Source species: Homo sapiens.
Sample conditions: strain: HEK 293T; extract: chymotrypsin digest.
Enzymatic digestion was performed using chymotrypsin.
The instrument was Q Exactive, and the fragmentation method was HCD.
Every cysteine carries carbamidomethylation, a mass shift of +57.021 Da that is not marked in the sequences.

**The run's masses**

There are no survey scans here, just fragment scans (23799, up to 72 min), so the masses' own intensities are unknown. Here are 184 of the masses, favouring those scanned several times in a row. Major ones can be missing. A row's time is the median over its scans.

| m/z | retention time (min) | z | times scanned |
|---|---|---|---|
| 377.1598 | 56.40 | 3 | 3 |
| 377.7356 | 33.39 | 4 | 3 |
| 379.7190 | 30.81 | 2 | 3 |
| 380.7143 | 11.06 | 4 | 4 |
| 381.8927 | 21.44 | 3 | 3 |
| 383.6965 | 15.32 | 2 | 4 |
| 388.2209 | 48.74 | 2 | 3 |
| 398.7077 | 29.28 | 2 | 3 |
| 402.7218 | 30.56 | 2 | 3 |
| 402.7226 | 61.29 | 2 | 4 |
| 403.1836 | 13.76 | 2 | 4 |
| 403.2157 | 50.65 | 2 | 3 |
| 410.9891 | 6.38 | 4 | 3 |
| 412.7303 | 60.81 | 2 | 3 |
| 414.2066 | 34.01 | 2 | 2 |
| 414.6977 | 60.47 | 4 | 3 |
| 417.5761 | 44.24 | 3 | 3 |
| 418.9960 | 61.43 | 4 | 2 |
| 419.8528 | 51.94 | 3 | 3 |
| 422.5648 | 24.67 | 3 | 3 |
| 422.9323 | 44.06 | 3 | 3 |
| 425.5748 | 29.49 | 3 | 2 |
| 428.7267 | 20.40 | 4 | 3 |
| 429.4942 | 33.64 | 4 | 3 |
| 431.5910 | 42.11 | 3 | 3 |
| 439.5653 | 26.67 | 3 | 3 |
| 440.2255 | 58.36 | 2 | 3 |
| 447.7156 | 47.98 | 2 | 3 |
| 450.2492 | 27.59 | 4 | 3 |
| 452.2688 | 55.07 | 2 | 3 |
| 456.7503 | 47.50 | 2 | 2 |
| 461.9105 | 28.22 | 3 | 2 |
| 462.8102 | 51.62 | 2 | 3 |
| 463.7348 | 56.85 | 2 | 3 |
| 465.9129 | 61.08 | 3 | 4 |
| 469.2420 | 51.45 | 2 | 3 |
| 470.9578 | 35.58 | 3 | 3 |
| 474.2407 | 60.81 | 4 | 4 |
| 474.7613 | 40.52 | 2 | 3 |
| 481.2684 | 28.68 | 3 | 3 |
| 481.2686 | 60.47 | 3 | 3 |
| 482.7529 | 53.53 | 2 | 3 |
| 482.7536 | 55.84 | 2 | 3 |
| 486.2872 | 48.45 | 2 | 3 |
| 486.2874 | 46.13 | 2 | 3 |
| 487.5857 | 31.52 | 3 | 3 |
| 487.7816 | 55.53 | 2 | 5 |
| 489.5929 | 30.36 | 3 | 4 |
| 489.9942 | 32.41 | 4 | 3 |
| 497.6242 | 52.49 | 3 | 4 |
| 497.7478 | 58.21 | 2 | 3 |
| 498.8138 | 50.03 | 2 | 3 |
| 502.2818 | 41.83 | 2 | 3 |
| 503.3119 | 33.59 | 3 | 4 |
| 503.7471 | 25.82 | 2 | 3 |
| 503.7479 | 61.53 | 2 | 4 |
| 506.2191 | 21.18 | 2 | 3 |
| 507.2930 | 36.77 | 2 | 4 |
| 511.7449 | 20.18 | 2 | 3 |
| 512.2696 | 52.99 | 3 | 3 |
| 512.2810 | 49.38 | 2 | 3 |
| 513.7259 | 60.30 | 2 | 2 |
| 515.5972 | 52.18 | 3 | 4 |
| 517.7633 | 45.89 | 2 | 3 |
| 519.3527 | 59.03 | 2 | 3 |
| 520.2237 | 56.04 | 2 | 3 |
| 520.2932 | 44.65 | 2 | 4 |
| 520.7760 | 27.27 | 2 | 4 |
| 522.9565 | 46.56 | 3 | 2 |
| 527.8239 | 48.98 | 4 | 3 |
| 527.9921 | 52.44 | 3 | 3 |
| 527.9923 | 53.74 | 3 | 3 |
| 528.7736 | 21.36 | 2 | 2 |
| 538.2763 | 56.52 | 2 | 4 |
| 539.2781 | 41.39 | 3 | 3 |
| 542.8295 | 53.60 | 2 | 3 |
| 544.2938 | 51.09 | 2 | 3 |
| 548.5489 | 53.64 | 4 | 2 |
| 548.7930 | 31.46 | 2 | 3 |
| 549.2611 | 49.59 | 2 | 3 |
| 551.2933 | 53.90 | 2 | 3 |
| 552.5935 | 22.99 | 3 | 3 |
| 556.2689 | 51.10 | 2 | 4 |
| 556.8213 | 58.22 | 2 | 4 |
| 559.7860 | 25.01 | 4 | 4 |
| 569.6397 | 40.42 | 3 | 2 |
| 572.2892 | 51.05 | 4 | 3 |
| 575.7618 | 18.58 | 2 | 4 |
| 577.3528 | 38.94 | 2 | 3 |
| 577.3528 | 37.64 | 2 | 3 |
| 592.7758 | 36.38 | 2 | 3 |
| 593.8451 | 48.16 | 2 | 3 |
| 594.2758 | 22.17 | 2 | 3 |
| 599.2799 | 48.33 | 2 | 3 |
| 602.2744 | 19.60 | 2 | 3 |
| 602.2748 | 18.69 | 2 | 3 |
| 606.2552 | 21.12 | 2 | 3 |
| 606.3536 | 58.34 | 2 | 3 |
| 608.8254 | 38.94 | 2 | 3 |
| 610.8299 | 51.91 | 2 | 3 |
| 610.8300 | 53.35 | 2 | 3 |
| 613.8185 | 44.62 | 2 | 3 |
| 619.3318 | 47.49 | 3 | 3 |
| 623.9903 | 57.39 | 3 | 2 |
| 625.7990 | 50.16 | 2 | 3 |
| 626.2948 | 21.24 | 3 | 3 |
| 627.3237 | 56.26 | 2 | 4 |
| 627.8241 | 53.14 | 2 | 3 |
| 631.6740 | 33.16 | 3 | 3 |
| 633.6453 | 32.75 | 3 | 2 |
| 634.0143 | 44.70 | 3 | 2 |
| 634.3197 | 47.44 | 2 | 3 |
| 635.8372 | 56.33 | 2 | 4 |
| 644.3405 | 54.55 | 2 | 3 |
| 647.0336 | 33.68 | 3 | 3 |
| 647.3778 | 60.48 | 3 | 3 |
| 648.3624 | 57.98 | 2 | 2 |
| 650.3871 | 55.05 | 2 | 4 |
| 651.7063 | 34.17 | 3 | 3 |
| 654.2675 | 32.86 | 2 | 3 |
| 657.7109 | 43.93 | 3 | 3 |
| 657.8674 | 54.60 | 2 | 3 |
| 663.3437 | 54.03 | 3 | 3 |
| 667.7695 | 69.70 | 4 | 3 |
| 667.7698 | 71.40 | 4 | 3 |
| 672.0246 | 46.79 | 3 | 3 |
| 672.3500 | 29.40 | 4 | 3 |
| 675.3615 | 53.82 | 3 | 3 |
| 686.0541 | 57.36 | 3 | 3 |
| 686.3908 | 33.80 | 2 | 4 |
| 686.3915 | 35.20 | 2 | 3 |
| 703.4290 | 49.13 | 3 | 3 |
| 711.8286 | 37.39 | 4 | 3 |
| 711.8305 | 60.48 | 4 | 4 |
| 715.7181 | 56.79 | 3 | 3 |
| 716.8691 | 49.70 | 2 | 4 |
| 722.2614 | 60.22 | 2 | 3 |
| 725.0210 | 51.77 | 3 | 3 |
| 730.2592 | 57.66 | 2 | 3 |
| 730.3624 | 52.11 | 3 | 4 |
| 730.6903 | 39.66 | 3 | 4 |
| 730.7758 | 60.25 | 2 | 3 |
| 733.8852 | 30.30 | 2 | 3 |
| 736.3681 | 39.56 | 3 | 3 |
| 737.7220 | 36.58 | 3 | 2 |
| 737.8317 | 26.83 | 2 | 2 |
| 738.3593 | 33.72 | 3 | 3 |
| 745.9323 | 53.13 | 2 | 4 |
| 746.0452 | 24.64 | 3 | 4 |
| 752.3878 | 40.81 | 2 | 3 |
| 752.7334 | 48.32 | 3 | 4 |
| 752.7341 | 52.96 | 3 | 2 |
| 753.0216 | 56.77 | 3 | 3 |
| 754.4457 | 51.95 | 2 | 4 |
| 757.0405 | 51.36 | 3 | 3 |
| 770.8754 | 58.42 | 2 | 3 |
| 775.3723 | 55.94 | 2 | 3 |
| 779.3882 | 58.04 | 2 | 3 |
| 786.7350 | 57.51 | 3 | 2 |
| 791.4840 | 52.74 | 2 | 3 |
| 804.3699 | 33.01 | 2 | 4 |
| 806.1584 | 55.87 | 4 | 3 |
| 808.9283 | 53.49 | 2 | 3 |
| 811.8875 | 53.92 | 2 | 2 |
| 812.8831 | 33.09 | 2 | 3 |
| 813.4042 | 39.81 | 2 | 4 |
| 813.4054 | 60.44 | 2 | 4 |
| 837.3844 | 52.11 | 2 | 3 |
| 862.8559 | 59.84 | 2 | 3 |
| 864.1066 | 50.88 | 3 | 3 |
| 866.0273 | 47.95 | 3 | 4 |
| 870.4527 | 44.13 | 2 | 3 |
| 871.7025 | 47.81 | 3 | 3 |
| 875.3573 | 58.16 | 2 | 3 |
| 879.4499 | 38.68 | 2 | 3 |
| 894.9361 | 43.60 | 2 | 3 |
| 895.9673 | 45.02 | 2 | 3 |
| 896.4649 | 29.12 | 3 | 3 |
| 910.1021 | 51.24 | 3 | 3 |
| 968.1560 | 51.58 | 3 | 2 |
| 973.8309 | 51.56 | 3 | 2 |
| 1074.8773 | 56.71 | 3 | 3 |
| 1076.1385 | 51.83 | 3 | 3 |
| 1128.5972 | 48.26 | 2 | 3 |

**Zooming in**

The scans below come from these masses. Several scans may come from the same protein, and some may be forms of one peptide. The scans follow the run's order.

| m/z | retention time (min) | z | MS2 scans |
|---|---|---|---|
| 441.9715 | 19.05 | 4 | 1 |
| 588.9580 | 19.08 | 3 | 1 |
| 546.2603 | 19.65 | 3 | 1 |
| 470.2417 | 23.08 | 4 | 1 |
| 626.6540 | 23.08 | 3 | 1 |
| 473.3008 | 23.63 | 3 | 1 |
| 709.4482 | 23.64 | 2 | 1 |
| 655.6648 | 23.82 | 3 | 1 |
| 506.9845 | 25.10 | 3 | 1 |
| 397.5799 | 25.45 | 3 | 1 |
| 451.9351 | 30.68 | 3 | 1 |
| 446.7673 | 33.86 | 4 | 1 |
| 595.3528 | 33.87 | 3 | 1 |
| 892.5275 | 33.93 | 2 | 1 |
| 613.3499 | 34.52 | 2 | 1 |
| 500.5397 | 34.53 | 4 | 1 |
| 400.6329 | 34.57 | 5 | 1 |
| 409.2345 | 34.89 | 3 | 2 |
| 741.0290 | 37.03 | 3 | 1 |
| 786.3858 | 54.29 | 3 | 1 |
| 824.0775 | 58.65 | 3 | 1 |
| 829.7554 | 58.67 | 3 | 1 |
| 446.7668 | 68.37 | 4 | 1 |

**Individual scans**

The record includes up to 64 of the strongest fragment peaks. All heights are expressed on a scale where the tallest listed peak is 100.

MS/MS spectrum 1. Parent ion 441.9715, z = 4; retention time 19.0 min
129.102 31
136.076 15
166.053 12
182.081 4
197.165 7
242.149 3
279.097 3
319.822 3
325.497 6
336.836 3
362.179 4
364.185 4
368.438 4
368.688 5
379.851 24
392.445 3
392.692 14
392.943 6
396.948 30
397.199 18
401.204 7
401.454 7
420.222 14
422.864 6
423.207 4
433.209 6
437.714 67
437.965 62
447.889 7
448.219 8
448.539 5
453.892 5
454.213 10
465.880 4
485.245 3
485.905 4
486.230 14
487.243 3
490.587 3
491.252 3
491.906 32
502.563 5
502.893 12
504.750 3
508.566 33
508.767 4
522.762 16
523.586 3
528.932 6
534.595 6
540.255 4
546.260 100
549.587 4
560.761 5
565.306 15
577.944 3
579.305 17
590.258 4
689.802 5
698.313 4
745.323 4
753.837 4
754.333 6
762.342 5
Possible peptides:
#1 KLQEEERERRDNY, 99%
Protein: Small ribosomal subunit protein eS17 (RPS17, P08708)
Assigned peaks:
546.260 y12+++
437.714 precursor-NH3++++
437.965 precursor-NH3++++ isotope
508.566 y11+++
379.851 y8+++
136.076 imm Y
754.333 y11-NH3++ isotope
422.864 y9+++
689.802 y10-NH3++
560.761 y8-NH3++
762.342 y11++
182.081 y1
698.313 y10++
362.179 y5++
753.837 y11-NH3++
465.880 y10+++
490.587 b11+++
504.750 y7++
279.097 y2-NH3
336.836 y7+++

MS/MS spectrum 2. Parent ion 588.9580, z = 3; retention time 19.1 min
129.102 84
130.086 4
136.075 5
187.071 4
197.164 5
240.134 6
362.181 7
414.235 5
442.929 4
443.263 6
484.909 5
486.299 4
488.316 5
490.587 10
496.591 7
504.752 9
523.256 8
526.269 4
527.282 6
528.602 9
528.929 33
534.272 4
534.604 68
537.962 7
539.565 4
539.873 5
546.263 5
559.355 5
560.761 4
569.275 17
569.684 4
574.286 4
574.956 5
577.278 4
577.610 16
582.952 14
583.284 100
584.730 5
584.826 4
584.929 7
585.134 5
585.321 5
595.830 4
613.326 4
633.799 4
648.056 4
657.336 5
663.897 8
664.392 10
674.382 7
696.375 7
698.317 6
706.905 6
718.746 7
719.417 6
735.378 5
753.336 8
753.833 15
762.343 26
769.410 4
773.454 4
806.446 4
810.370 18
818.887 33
The same neutral mass as scan 1, at another charge and at about the same time. Shared peaks include that scan's y5++, y7++, y10++, y11++ and y12+++.
Possible peptides:
#1 KLQEEERERRDNY, 99%
Protein: Small ribosomal subunit protein eS17 (RPS17, P08708)
Assigned peaks:
583.284 precursor-NH3+++
818.887 y12++
762.343 y11++
810.370 y12-NH3++
569.275 y8++
753.833 y11-NH3++
582.952 precursor-H2O+++
504.752 y7++
753.336 y11-H2O++
362.181 y5++
698.317 y10++
735.378 b11++
136.075 imm Y
546.263 y12+++
560.761 y8-NH3++
633.799 y9++

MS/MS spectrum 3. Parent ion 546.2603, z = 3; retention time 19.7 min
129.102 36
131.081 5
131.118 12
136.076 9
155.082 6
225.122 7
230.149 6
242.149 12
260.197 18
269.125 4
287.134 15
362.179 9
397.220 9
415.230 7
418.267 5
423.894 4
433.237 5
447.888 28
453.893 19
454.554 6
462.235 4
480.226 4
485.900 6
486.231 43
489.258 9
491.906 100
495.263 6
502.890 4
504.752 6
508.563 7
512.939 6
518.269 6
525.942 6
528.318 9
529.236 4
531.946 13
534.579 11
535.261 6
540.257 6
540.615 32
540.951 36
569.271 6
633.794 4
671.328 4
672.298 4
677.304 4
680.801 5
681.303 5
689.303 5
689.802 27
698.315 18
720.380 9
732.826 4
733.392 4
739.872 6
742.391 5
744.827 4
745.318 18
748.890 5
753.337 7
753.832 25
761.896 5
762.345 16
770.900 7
Compared with scan 2, the neutral mass is about 128.09 Da lighter. Recurring here: scan 2's y5++, y7++, y8++, y9++, y10++ and y11++. Shifted by that mass, divided by the ion's charge: scan 2's b11++ to 671.328 (b10++ here).
Possible peptides:
#1 LQEEERERRDNY, 99%
Protein: Small ribosomal subunit protein eS17 (RPS17, P08708)
Assigned peaks:
689.802 y10-NH3++
753.832 y11-NH3++
698.315 y10++
762.345 y11++
242.149 b2
136.076 imm Y
362.179 y5++
753.337 y11-H2O++
225.122 b2-NH3
508.563 y11+++
569.271 y8++
504.752 y7++
540.257 precursor-H2O+++
689.303 y10-H2O++
633.794 y9++
671.328 b10++

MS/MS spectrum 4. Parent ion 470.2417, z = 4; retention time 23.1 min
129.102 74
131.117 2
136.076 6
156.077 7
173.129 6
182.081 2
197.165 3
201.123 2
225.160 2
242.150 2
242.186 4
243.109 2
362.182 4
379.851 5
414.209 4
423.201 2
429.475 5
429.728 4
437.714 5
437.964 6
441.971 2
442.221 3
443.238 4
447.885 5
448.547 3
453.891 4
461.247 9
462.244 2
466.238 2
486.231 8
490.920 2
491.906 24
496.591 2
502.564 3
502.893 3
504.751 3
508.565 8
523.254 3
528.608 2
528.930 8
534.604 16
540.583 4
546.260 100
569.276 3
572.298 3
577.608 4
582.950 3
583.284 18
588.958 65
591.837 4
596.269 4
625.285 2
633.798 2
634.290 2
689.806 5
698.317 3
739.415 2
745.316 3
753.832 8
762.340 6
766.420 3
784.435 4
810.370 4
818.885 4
Compared with scan 1, this peptide measures about 113.08 Da heavier. Recurring here: scan 1's y1, y5++, y7++, y8+++, y10++, y11++, y11+++ and y12+++.
Possible peptides:
#1 IKLQEEERERRDNY, 99%
Protein: Small ribosomal subunit protein eS17 (RPS17, P08708)
Assigned peaks:
546.260 y12+++
588.958 y13+++
753.832 y11-NH3++
508.565 y11+++
136.076 imm Y
762.340 y11++
379.851 y8+++
689.806 y10-NH3++
818.885 y12++
810.370 y12-NH3++
242.186 b2
362.182 y5++
698.317 y10++
569.276 y8++
442.221 y13++++ isotope
504.751 y7++
182.081 y1
441.971 y13++++
242.150 LQ internal
625.285 y9-NH3++
633.798 y9++
225.160 b2-NH3

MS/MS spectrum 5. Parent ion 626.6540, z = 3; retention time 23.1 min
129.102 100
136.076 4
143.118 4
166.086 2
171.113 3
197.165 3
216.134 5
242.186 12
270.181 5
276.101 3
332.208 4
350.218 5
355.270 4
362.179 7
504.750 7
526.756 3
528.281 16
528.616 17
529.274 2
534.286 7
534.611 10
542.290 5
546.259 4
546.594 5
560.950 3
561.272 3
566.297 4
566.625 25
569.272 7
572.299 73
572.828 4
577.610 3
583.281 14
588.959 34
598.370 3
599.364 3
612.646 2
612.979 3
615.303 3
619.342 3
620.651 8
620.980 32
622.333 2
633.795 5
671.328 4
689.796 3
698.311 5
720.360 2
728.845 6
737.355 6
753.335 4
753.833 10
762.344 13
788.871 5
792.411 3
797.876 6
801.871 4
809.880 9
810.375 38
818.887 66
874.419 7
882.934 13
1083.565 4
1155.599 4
The same neutral mass as scan 4, in a different charge state and at about the same time. The peaks in common include that scan's y7++, y8++, y9++, y10++, y11++, y12++, y12+++ and y13+++.
Possible peptides:
#1 IKLQEEERERRDNY, 99%
Protein: Small ribosomal subunit protein eS17 (RPS17, P08708)
Assigned peaks:
818.887 y12++
810.375 y12-NH3++
588.959 y13+++
620.980 precursor-NH3+++
762.344 y11++
882.934 y13++
242.186 b2
753.833 y11-NH3++
809.880 y12-H2O++
620.651 precursor-H2O+++
362.179 y5++
874.419 y13-NH3++
569.272 y8++
504.750 y7++
698.311 y10++
633.795 y9++
546.594 y12+++ isotope
355.270 b3
546.259 y12+++
753.335 y11-H2O++
1155.599 b9
136.076 imm Y
689.796 y10-NH3++

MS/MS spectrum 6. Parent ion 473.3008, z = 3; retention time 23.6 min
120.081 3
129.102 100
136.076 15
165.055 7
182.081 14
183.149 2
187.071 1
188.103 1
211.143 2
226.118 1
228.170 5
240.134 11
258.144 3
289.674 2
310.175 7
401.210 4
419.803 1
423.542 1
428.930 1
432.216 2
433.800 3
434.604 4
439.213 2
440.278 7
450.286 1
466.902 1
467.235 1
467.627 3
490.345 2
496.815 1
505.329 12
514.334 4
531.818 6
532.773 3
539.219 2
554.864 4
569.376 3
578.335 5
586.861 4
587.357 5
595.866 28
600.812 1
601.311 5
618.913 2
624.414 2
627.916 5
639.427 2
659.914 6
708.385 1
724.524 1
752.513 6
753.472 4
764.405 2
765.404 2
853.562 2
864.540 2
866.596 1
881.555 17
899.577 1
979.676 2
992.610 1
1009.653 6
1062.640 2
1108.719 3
Possible peptides:
#1 VKKAARVIIEKY, 99%
Protein: Small ribosomal subunit protein eS17 (RPS17, P08708)
Assigned peaks:
595.866 y10++
136.076 imm Y
182.081 y1
310.175 y2
440.278 y11+++
531.818 y9++
659.914 y11++
228.170 b2
587.357 y10-NH3++
554.864 b10++
586.861 y10-H2O++
467.627 precursor-NH3+++
1108.719 b10
433.800 b8++
618.913 b11++
211.143 b2-NH3
490.345 b9++
979.676 b9
1062.640 y9
866.596 b8

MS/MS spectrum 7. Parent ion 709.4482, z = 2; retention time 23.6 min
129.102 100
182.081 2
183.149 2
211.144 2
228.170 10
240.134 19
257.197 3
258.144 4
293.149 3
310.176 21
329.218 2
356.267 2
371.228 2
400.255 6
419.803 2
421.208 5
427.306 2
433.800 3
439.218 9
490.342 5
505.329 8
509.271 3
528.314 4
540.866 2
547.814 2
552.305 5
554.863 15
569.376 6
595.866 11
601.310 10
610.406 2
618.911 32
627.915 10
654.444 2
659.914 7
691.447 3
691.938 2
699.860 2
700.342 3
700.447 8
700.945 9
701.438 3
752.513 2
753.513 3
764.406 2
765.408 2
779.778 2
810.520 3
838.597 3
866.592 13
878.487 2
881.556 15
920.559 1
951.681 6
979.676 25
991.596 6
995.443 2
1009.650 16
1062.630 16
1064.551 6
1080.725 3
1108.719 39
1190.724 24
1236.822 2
Same neutral mass as scan 6, at another charge and at about the same time. The peaks in common include that scan's b10, b10++, b11++, y1, y2, y9, y10++ and y11++.
Possible peptides:
#1 VKKAARVIIEKY, 99%
Protein: Small ribosomal subunit protein eS17 (RPS17, P08708)
Assigned peaks:
1108.719 b10
618.911 b11++
979.676 b9
1190.724 y10
310.176 y2
240.134 EK-H2O internal
1062.630 y9
554.863 b10++
866.592 b8
595.866 y10++
228.170 b2
439.218 y3
700.945 precursor-H2O++ isotope
700.447 precursor-H2O++
659.914 y11++
951.681 a9
991.596 y8
490.342 b9++
552.305 y4
421.208 y3-H2O
258.144 EK internal
1080.725 a10
753.513 b7
838.597 a8
257.197 KK internal
433.800 b8++
293.149 y2-NH3
654.444 b6
427.306 b4
371.228 IEK internal
182.081 y1
1236.822 b11
356.267 b3
211.144 b2-NH3
920.559 y7

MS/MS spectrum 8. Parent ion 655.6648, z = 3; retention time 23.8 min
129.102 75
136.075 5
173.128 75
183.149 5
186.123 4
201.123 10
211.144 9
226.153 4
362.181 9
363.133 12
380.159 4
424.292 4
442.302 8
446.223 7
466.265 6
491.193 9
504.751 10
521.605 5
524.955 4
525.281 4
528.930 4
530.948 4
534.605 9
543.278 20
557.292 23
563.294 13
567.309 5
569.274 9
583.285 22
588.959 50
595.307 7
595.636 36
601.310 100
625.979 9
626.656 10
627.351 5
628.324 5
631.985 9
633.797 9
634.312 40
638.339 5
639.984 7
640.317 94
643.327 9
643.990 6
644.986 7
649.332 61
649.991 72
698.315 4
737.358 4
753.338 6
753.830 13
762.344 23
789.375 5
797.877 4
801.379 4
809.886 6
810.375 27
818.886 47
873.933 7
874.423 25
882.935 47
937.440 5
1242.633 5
Relative to scan 5, the neutral mass is about 87.03 Da heavier. The peaks in common include scan 5's y7++, y8++, y9++, y10++, y11++, y12++, y13++ and y13+++. Moved by the same mass: scan 5's b3 to 442.302 (b4 here), b9 to 1242.633 (b10 here).
Possible peptides:
#1 SIKLQEEERERRDNY, 99%
Protein: Small ribosomal subunit protein eS17 (RPS17, P08708)
Assigned peaks:
173.128 a2
649.991 precursor-NH3+++
588.959 y13+++
818.886 y12++
882.935 y13++
810.375 y12-NH3++
874.423 y13-NH3++
762.344 y11++
753.830 y11-NH3++
504.751 y7++
201.123 b2
626.656 y14+++
569.274 y8++
362.181 y5++
633.797 y9++
442.302 b4
873.933 y13-H2O++
809.886 y12-H2O++
753.338 y11-H2O++
136.075 imm Y
1242.633 b10
698.315 y10++
424.292 b4-H2O

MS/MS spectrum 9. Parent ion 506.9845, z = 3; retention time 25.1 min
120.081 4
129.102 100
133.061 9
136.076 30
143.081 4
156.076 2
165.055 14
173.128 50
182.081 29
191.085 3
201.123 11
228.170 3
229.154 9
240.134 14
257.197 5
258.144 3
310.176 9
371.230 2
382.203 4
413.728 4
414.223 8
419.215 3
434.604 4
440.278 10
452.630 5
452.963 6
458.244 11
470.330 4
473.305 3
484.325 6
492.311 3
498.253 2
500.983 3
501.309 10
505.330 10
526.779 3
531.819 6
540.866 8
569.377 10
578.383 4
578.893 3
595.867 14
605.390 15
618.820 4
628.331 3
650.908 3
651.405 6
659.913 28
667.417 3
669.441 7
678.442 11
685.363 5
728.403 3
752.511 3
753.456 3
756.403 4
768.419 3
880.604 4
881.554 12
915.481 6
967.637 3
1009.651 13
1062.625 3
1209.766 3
Against scan 7, the neutral mass is about 101.05 Da heavier. Recurring here: scan 7's y1, y2, y9, y10++ and y11++. Shifted by that mass, divided by the ion's charge: scan 7's b8 to 967.637 (b9 here), b8++ to 484.325 (b9++ here), b9++ to 540.866 (b10++ here), b10 to 1209.766 (b11 here), b10++ to 605.390 (b11++ here).
Possible peptides:
#1 TVKKAARVIIEKY, 99%
Protein: Small ribosomal subunit protein eS17 (RPS17, P08708)
Assigned peaks:
173.128 a2
136.076 imm Y
182.081 y1
659.913 y11++
605.390 b11++
240.134 EK-H2O internal
595.867 y10++
201.123 b2
440.278 y11+++
501.309 precursor-NH3+++
310.176 y2
540.866 b10++
669.441 b12++
651.405 y11-NH3++
484.325 b9++
531.819 y9++
257.197 KK internal
143.081 AA internal
500.983 precursor-H2O+++
1209.766 b11
1062.625 y9
473.305 y12+++
228.170 VK internal
967.637 b9
650.908 y11-H2O++
258.144 EK internal
371.230 IEK internal

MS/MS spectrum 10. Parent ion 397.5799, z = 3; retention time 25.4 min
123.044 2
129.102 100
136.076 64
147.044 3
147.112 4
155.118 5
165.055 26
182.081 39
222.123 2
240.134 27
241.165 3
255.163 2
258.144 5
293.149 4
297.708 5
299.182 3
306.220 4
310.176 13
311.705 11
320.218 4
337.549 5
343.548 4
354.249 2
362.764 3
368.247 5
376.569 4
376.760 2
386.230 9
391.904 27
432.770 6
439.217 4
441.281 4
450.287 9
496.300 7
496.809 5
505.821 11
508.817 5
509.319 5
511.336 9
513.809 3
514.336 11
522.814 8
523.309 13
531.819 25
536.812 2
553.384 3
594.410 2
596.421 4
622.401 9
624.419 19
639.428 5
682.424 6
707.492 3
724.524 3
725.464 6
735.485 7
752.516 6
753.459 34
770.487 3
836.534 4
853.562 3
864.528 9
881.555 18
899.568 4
Relative to scan 6, this peptide measures about 227.16 Da lighter. Shared peaks include that scan's y1, y2 and y9++. Shifted by that mass, divided by the ion's charge: that scan's b8 to 639.428 (b6 here), b8++ to 320.218 (b6++ here), b9 to 752.516 (b7 here), b9++ to 376.760 (b7++ here), b10 to 881.555 (b8 here).
Possible peptides:
#1 KAARVIIEKY, 99%
Protein: Small ribosomal subunit protein eS17 (RPS17, P08708)
Assigned peaks:
136.076 imm Y
182.081 y1
240.134 EK-H2O internal
391.904 precursor-NH3+++
531.819 y9++
881.555 b8
310.176 y2
523.309 y9-NH3++
311.705 b6-NH3++
622.401 b6-NH3
864.528 b8-NH3
522.814 y9-H2O++
735.485 b7-NH3
496.300 y8++
432.770 b8-NH3++
752.516 b7
258.144 EK internal
509.319 b5-NH3
639.428 b6
368.247 b7-NH3++
320.218 b6++
441.281 b8++
293.149 y2-NH3
439.217 y3
853.562 a8
299.182 AAR internal
376.760 b7++
255.163 b5-NH3++

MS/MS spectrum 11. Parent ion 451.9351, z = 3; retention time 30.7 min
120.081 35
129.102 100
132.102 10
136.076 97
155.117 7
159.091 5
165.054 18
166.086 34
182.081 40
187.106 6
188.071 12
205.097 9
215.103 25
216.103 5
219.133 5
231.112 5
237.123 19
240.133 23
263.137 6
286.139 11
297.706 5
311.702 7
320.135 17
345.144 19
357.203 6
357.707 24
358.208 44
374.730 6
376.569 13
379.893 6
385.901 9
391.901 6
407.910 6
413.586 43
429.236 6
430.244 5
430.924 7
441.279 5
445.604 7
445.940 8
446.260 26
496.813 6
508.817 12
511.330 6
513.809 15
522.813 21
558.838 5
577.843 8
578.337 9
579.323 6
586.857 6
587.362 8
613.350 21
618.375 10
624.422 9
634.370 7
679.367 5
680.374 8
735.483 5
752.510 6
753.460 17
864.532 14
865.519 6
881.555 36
Relative to scan 10, the neutral mass is about 163.07 Da heavier. Recurring here: scan 10's b7, b8, b8++ and y1. Moved by the same mass, divided by the ion's charge: scan 10's y9++ to 613.350 (y10++ here).
Possible peptides:
#1 KAARVIIEKYY, 99%
Protein: Small ribosomal subunit protein eS17 (RPS17, P08708)
Assigned peaks:
136.076 imm Y
182.081 y1
881.555 b8
446.260 precursor-NH3+++
613.350 y10++
345.144 y2
237.123 y3++
864.532 b8-NH3
587.362 b10++ isotope
311.702 b6-NH3++
752.510 b7
586.857 b10++
496.813 b9-NH3++
735.483 b7-NH3
441.279 b8++

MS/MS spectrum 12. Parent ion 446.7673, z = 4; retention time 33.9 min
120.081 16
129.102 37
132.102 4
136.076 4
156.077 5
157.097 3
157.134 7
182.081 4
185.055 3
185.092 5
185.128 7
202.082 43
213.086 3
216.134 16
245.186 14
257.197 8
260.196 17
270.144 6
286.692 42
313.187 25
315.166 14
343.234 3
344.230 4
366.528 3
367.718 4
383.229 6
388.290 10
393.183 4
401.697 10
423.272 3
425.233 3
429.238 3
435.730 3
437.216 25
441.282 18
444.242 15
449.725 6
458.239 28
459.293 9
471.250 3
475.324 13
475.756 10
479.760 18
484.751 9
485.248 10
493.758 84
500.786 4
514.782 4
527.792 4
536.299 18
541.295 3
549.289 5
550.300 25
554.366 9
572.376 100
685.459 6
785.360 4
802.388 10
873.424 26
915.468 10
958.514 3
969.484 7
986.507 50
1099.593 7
Possible peptides:
#1 KRVCEEIAIIPSKKL, 99%
Protein: Small ribosomal subunit protein eS17 (RPS17, P08708)
Assigned peaks:
572.376 y5
493.758 b8++
986.507 b8
286.692 y5++
458.239 b7++
313.187 PSK internal
550.300 b9++
441.282 PSKK internal
260.196 y2
216.134 SK internal
475.324 y4
485.248 b8-NH3++
802.388 b6
401.697 b6++
915.468 b7
388.290 y3
554.366 y5-H2O
484.751 b8-H2O++
257.197 KK internal
969.484 b8-NH3
157.134 IA-CO internal
1099.593 b9
185.128 IA internal
449.725 b7-NH3++
685.459 y6
185.092 PS internal
344.230 SKK internal
393.183 b6-NH3++
132.102 y1
785.360 b6-NH3
157.097 PS-CO internal
343.234 y6++
958.514 a8
541.295 b9-H2O++

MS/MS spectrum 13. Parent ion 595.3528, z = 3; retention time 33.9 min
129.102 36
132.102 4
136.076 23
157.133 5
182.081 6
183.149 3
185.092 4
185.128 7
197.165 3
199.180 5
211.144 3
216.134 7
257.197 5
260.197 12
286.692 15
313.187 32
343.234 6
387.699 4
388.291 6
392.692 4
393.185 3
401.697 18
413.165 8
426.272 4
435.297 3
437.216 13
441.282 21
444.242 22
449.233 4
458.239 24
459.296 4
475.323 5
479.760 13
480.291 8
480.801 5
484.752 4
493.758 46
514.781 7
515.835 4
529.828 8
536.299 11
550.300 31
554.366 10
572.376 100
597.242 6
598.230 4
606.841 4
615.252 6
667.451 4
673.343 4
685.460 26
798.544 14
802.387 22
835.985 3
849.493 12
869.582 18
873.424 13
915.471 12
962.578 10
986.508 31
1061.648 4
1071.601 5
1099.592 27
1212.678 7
Same neutral mass as scan 12, at another charge and at about the same time. Shared peaks include scan 12's y1, y2, y3, y4, y5, y5++, y6 and y6++.
Possible peptides:
#1 KRVCEEIAIIPSKKL, 99%
Protein: Small ribosomal subunit protein eS17 (RPS17, P08708)
Assigned peaks:
572.376 y5
493.758 b8++
313.187 PSK internal
986.508 b8
550.300 b9++
1099.592 b9
685.460 y6
458.239 b7++
802.387 b6
441.282 PSKK internal
869.582 y8
401.697 b6++
286.692 y5++
798.544 y7
260.197 y2
915.471 b7
554.366 y5-H2O
1212.678 b10
185.128 IA internal
216.134 SK internal
343.234 y6++
388.291 y3
257.197 KK internal
1071.601 a9
157.133 IA-CO internal
475.323 y4
606.841 b10++
132.102 y1
426.272 IPSK internal
392.692 b6-H2O++
673.343 b5
667.451 y6-H2O
185.092 PS internal
484.752 b8-H2O++
449.233 b7-H2O++
183.149 IP-CO internal
435.297 y8++
393.185 b6-NH3++
211.144 IP internal

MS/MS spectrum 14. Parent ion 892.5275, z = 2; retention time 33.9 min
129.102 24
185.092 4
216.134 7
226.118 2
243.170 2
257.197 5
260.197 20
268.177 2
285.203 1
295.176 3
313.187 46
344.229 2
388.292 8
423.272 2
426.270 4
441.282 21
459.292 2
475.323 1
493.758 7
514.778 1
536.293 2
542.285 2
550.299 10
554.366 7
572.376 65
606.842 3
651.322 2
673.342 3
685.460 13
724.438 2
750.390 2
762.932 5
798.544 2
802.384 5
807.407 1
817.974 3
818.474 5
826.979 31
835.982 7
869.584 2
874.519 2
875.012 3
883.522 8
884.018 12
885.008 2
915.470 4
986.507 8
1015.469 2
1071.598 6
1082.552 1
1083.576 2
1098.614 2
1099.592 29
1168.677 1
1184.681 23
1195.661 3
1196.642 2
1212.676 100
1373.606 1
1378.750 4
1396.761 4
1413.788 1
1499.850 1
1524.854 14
The same neutral mass as scan 12, in a different charge state and at about the same time. Shared peaks include scan 12's b8++, b9, b9++, y2, y3, y4, y5 and y6.
Possible peptides:
#1 KRVCEEIAIIPSKKL, 99%
Protein: Small ribosomal subunit protein eS17 (RPS17, P08708)
Assigned peaks:
1212.676 b10
572.376 y5
313.187 PSK internal
826.979 b14++
1099.592 b9
1184.681 a10
441.282 PSKK internal
260.197 y2
1524.854 b13
685.460 y6
884.018 precursor-NH3++
550.299 b9++
883.522 precursor-H2O++
986.507 b8
388.292 y3
493.758 b8++
554.366 y5-H2O
216.134 SK internal
1071.598 a9
257.197 KK internal
762.932 b13++
802.384 b6
818.474 b14-H2O++ isotope
185.092 PS internal
915.470 b7
1396.761 b12
426.270 IPSK internal
1378.750 b12-H2O
817.974 b14-H2O++
295.176 PSK-H2O internal
606.842 b10++
673.342 b5
869.584 y8
243.170 y2-NH3
798.544 y7
268.177 b2-NH3
344.229 SKK internal
475.323 y4
285.203 b2
1499.850 y13

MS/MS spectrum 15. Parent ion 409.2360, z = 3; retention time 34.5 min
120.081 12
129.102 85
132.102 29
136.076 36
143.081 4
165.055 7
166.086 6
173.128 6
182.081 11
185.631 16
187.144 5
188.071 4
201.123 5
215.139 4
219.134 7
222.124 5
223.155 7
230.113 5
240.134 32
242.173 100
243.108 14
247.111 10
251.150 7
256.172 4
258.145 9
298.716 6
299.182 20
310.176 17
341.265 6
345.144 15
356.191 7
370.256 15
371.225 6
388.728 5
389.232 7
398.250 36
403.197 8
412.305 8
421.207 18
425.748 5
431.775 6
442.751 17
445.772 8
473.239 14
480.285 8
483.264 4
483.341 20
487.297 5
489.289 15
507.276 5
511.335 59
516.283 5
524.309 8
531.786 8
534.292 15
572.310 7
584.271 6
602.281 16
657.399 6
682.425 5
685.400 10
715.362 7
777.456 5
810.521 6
Possible peptides:
#1 AARVIIEKYY, 99%
Protein: Small ribosomal subunit protein eS17 (RPS17, P08708)
Assigned peaks:
511.335 b5
398.250 b4
136.076 imm Y
299.182 b3
483.341 a5
421.207 EKY internal
602.281 y4
370.256 a4
345.144 y2
534.292 IEKY internal
473.239 y3
182.081 y1
403.197 EKY-H2O internal
715.362 y5
584.271 y4-H2O
256.172 b5++
143.081 b2

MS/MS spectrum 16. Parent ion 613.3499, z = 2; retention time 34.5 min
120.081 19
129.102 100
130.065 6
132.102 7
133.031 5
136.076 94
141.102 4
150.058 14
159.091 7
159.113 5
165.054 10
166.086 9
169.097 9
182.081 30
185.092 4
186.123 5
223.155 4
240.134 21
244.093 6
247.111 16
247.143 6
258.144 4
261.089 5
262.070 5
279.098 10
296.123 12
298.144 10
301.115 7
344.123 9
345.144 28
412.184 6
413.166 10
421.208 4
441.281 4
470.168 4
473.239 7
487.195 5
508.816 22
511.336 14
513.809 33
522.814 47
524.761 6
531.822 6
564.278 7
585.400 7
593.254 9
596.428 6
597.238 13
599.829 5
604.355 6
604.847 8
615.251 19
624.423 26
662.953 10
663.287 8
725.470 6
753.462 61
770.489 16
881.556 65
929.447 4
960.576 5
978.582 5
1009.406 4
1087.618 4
Same neutral mass as scan 15, at another charge and at about the same time. Recurring here: scan 15's b5, y1, y2 and y3.
Possible peptides:
#1 AARVIIEKYY, 99%
Protein: Small ribosomal subunit protein eS17 (RPS17, P08708)
Assigned peaks:
136.076 imm Y
881.556 b8
753.462 b7
522.814 b9++
513.809 b9-H2O++
182.081 y1
345.144 y2
624.423 b6
240.134 EK-H2O internal
511.336 b5
473.239 y3
596.428 a6
725.470 a7
441.281 b8++
421.208 EKY internal
258.144 EK internal

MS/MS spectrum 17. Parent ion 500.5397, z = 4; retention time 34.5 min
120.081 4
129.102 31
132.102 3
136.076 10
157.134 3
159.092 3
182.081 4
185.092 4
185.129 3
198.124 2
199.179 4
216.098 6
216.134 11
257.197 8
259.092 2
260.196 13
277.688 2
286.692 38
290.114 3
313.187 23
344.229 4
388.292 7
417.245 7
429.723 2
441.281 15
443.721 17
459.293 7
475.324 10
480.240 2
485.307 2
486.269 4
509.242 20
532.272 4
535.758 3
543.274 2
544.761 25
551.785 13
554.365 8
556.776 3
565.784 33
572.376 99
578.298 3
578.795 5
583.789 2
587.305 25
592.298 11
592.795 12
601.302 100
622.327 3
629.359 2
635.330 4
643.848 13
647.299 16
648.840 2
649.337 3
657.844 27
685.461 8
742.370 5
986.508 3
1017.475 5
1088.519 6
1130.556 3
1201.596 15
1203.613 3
Compared with scan 14, this peptide measures about 215.09 Da heavier. The peaks in common include scan 14's y2, y3, y4, y5 and y6. Moved by the same mass, divided by the ion's charge: that scan's b6 to 1017.475 (b8 here), b7 to 1130.556 (b9 here), b8 to 1201.596 (b10 here), b8++ to 601.302 (b10++ here), b9++ to 657.844 (b11++ here).
Possible peptides:
#1 TNKRVCEEIAIIPSKKL, 99%
Protein: Small ribosomal subunit protein eS17 (RPS17, P08708)
Assigned peaks:
601.302 b10++
572.376 y5
286.692 y5++
565.784 b9++
657.844 b11++
313.187 PSK internal
509.242 b8++
441.281 PSKK internal
1201.596 b10
260.196 y2
592.795 b10-NH3++
592.298 b10-H2O++
216.134 SK internal
475.324 y4
554.365 y5-H2O
257.197 KK internal
685.461 y6
388.292 y3
216.098 b2
742.370 b6-NH3
1017.475 b8
185.092 PS internal
344.229 SKK internal
556.776 b9-H2O++
649.337 b11-NH3++
157.134 IA-CO internal
132.102 y1
185.129 IA internal
1130.556 b9
648.840 b11-H2O++
277.688 y5-H2O++
198.124 SK-H2O internal
259.092 EE internal

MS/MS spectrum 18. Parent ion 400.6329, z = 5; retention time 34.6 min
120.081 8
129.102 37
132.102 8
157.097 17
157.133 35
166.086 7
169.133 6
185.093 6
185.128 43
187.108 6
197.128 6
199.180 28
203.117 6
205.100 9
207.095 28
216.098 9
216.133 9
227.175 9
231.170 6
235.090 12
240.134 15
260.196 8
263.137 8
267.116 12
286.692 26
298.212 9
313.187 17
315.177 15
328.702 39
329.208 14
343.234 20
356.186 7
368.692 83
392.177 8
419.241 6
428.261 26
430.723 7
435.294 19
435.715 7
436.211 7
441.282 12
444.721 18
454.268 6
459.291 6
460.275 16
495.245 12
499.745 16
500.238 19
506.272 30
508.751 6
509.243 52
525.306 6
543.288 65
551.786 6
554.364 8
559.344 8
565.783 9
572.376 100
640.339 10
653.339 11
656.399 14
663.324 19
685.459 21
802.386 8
Same neutral mass as scan 17, in a different charge state and at about the same time. The peaks in common include scan 17's b2, b8++, b9++, y1, y2, y5, y5++ and y6.
Possible peptides:
#1 TNKRVCEEIAIIPSKKL, 99%
Protein: Small ribosomal subunit protein eS17 (RPS17, P08708)
Assigned peaks:
572.376 y5
509.243 b8++
286.692 y5++
685.459 y6
343.234 y6++
435.294 y8++
500.238 b8-H2O++
444.721 b7++
313.187 PSK internal
441.282 PSKK internal
565.783 b9++
216.098 b2
298.212 IAI internal
554.364 y5-H2O
132.102 y1
260.196 y2
435.715 b7-H2O++
436.211 b7-NH3++

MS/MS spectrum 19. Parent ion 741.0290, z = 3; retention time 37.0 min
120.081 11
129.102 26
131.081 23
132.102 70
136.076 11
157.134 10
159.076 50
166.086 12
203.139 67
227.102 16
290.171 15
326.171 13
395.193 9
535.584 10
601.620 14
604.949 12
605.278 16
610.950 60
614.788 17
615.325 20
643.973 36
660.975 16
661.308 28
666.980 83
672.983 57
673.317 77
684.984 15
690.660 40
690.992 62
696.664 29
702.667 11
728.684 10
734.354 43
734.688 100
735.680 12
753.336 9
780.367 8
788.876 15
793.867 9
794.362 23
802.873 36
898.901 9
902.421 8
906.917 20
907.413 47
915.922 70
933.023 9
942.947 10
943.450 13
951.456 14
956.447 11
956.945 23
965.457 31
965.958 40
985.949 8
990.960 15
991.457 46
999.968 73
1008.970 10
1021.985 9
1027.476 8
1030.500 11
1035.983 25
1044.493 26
Possible peptides:
#1 QEEERERRDNYVPEVSAL picked at isotope +2, 90%
Protein: Small ribosomal subunit protein eS17 (RPS17, P08708)
Assigned peaks:
734.688 precursor-NH3+++
999.968 b16-H2O++
132.102 y1
915.922 b14++
203.139 y2
159.076 SA internal
907.413 b14-NH3++
734.354 precursor-H2O+++
965.958 b15++ isotope
802.873 b12++
965.457 b15++
1044.493 b17++
1035.983 b17-NH3++
131.081 SA-CO internal
956.945 b15-NH3++
794.362 b12-NH3++
906.917 b14-H2O++
614.788 b9++
227.102 PE internal
290.171 y3
326.171 VPE internal
136.076 imm Y
956.447 b15-H2O++
1008.970 b16++
793.867 b12-H2O++
753.336 b11++

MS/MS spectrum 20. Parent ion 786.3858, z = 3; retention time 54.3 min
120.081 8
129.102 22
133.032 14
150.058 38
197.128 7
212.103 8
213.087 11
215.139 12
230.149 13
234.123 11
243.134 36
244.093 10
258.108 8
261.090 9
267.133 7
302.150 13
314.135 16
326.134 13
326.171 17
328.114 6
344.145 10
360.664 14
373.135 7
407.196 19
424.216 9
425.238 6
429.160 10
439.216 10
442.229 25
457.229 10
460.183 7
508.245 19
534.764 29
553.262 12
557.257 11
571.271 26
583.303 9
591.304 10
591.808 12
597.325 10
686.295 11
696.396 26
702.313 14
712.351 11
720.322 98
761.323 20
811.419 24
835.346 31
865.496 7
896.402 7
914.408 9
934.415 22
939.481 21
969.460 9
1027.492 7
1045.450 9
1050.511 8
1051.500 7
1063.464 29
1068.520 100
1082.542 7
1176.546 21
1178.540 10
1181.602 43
Possible peptides:
#1 VPEVSALDQEIIEVDPDTKEM, 99%
Protein: Small ribosomal subunit protein eS17 (RPS17, P08708)
Assigned peaks:
1068.520 b10
720.322 y6
1181.602 b11
150.058 y1
243.134 EI internal
835.346 y7
1063.464 y9
571.271 PDTKE internal
696.396 b7
442.229 PDTK internal
811.419 b8
934.415 y8
939.481 b9
1176.546 y10
508.245 y4
407.196 y3
326.171 b3
314.135 PDT internal
360.664 y6++
702.313 y6-H2O
230.149 TK internal
326.134 EVD-H2O internal
215.139 EI-CO internal
213.087 DP internal
457.229 IEVD internal
344.145 EVD internal
597.325 PEVSAL internal
244.093 DQ internal
429.160 DPDT internal
261.090 y2-H2O
1045.450 y9-H2O
583.303 b6
258.108 QE internal
1050.511 b10-H2O
1051.500 b10-NH3
373.135 DQE internal
197.128 b2
425.238 b4
328.114 DPD internal

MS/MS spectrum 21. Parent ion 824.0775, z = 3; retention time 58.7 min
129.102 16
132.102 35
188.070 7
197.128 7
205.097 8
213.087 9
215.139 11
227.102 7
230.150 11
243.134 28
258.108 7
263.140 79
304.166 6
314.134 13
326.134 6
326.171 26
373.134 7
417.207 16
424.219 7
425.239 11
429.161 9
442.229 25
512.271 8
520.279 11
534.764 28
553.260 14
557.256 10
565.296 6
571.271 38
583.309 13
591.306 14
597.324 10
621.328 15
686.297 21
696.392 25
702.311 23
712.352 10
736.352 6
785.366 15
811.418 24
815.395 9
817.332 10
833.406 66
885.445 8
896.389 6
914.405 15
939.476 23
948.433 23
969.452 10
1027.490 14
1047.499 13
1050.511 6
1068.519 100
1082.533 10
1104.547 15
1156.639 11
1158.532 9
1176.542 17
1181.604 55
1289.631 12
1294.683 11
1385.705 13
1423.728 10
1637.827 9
Compared with scan 20, this peptide measures about 113.08 Da heavier. The peaks in common include that scan's b3, b4, b6, b7, b8, b9, b10 and b11. Moved by the same mass, divided by the ion's charge: scan 20's y1 to 263.140 (y2 here), y3 to 520.279 (y4 here), y4 to 621.328 (y5 here), y6 to 833.406 (y7 here), y6++ to 417.207 (y7++ here).
Possible peptides:
#1 VPEVSALDQEIIEVDPDTKEML, 95%
Protein: Small ribosomal subunit protein eS17 (RPS17, P08708)
Assigned peaks:
1068.519 b10
263.140 y2
833.406 y7
1181.604 b11
571.271 PDTKE internal
132.102 y1
243.134 EI internal
326.171 b3
442.229 PDTK internal
696.392 b7
811.418 b8
948.433 y8
702.311 PDTKEM internal
939.476 b9
1176.542 y10
417.207 y7++
1104.547 b20++
621.328 y5
583.309 b6
314.134 PDT internal
1047.499 y9
1289.631 y11
1294.683 b12
425.239 b4
520.279 y4
230.150 TK internal
215.139 EI-CO internal
597.324 PEVSAL internal
1423.728 b13
213.087 DP internal
1158.532 y10-H2O
429.161 DPDT internal
1637.827 b15
815.395 y7-H2O
512.271 b5
197.128 b2
227.102 PE internal
258.108 QE internal
373.134 DQE internal
1050.511 b10-H2O
565.296 b6-H2O
736.352 y6

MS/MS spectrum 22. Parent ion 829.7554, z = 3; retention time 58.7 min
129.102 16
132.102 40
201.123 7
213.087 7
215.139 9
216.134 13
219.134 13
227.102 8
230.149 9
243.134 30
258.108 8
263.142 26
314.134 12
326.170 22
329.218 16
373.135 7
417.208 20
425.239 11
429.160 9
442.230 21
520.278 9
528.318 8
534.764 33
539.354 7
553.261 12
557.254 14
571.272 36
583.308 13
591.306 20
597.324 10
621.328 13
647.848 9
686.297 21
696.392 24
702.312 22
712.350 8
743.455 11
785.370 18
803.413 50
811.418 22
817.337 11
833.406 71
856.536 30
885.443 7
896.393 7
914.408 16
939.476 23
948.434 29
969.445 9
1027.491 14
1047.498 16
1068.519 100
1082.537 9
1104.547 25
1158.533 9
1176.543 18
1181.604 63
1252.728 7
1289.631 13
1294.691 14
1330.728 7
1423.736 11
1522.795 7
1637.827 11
Possible peptides:
#1 VPEVSALDQEIIEVDP(ox)DTKEML picked at isotope +1, 85%
#2 VPEVSALDQEIIEVDPDTKEM(ox)L picked at isotope +1, 5%
The peaks do not settle the modification site.
Protein: Small ribosomal subunit protein eS17 (RPS17, P08708)
Assigned peaks for the leading candidate:
1068.519 b10
1181.604 b11
132.102 y1
263.142 y2
696.392 b7
939.476 b9
326.170 b3
811.418 b8
1294.691 b12
583.308 b6
621.328 y5
1637.827 b15
425.239 b4
1423.736 b13
597.324 PEVSAL internal
520.278 y4
1522.795 b14
373.135 DQE internal

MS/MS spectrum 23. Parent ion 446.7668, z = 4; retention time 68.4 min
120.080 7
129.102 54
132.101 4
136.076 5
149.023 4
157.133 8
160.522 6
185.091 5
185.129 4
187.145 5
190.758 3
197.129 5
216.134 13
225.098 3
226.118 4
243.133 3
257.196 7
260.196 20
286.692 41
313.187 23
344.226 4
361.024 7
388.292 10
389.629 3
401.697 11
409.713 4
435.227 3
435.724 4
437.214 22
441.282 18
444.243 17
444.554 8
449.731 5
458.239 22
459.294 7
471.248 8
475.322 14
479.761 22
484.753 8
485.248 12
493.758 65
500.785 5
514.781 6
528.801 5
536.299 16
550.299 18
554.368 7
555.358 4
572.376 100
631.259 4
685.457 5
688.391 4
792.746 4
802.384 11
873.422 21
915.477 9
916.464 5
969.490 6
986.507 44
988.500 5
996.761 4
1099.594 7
Same neutral mass as scan 13, at another charge, but 34 min later. The peaks in common include scan 13's b9++, y1, y2, y3, y4, y5, y5++ and y6.
Possible peptides:
#1 KRVCEEIAIIPSKKL, 99%
Protein: Small ribosomal subunit protein eS17 (RPS17, P08708)
Assigned peaks:
572.376 y5
493.758 b8++
986.507 b8
286.692 y5++
313.187 PSK internal
458.239 b7++
260.196 y2
550.299 b9++
441.282 PSKK internal
475.322 y4
216.134 SK internal
485.248 b8-NH3++
802.384 b6
401.697 b6++
388.292 y3
915.477 b7
157.133 IA-CO internal
484.753 b8-H2O++
554.368 y5-H2O
257.196 KK internal
1099.594 b9
969.490 b8-NH3
449.731 b7-NH3++
185.091 PS internal
685.457 y6
185.129 IA internal
344.226 SKK internal
132.101 y1
243.133 EI internal

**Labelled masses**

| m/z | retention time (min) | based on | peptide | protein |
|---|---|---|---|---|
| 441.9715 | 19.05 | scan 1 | KLQEEERERRDNY | RPS17 |
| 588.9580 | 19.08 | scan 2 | KLQEEERERRDNY | RPS17 |
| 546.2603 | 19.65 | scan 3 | LQEEERERRDNY | RPS17 |
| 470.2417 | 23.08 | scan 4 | IKLQEEERERRDNY | RPS17 |
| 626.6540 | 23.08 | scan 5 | IKLQEEERERRDNY | RPS17 |
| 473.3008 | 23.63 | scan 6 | VKKAARVIIEKY | RPS17 |
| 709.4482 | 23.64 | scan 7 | VKKAARVIIEKY | RPS17 |
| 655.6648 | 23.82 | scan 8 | SIKLQEEERERRDNY | RPS17 |
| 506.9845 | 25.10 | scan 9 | TVKKAARVIIEKY | RPS17 |
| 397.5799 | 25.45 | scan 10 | KAARVIIEKY | RPS17 |
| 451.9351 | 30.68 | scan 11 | KAARVIIEKYY | RPS17 |
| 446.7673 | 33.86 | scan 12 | KRVCEEIAIIPSKKL | RPS17 |
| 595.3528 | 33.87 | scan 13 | KRVCEEIAIIPSKKL | RPS17 |
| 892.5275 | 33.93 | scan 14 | KRVCEEIAIIPSKKL | RPS17 |
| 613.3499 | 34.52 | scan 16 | AARVIIEKYY | RPS17 |
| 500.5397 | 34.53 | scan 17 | TNKRVCEEIAIIPSKKL | RPS17 |
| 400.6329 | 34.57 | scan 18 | TNKRVCEEIAIIPSKKL | RPS17 |
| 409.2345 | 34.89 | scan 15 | AARVIIEKYY | RPS17 |
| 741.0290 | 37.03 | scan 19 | QEEERERRDNYVPEVSAL picked at isotope +2 | RPS17 |
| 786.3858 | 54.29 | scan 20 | VPEVSALDQEIIEVDPDTKEM | RPS17 |
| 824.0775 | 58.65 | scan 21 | VPEVSALDQEIIEVDPDTKEML | RPS17 |
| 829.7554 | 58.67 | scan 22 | VPEVSALDQEIIEVDP(ox)DTKEML picked at isotope +1 (site uncertain) | RPS17 |
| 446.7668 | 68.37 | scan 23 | KRVCEEIAIIPSKKL | RPS17 |

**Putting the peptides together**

- Scans 1, 2, 3, 4, 5, 6, 7, 8, 9, 10, 11, 12, 13, 14, 15, 16, 17, 18, 19, 20, 21, 22 and 23: 14 peptides of Small ribosomal subunit protein eS17 (RPS17, P08708). These scans cover residues 8-21, 30-46 and 70-106 of its 135 residues.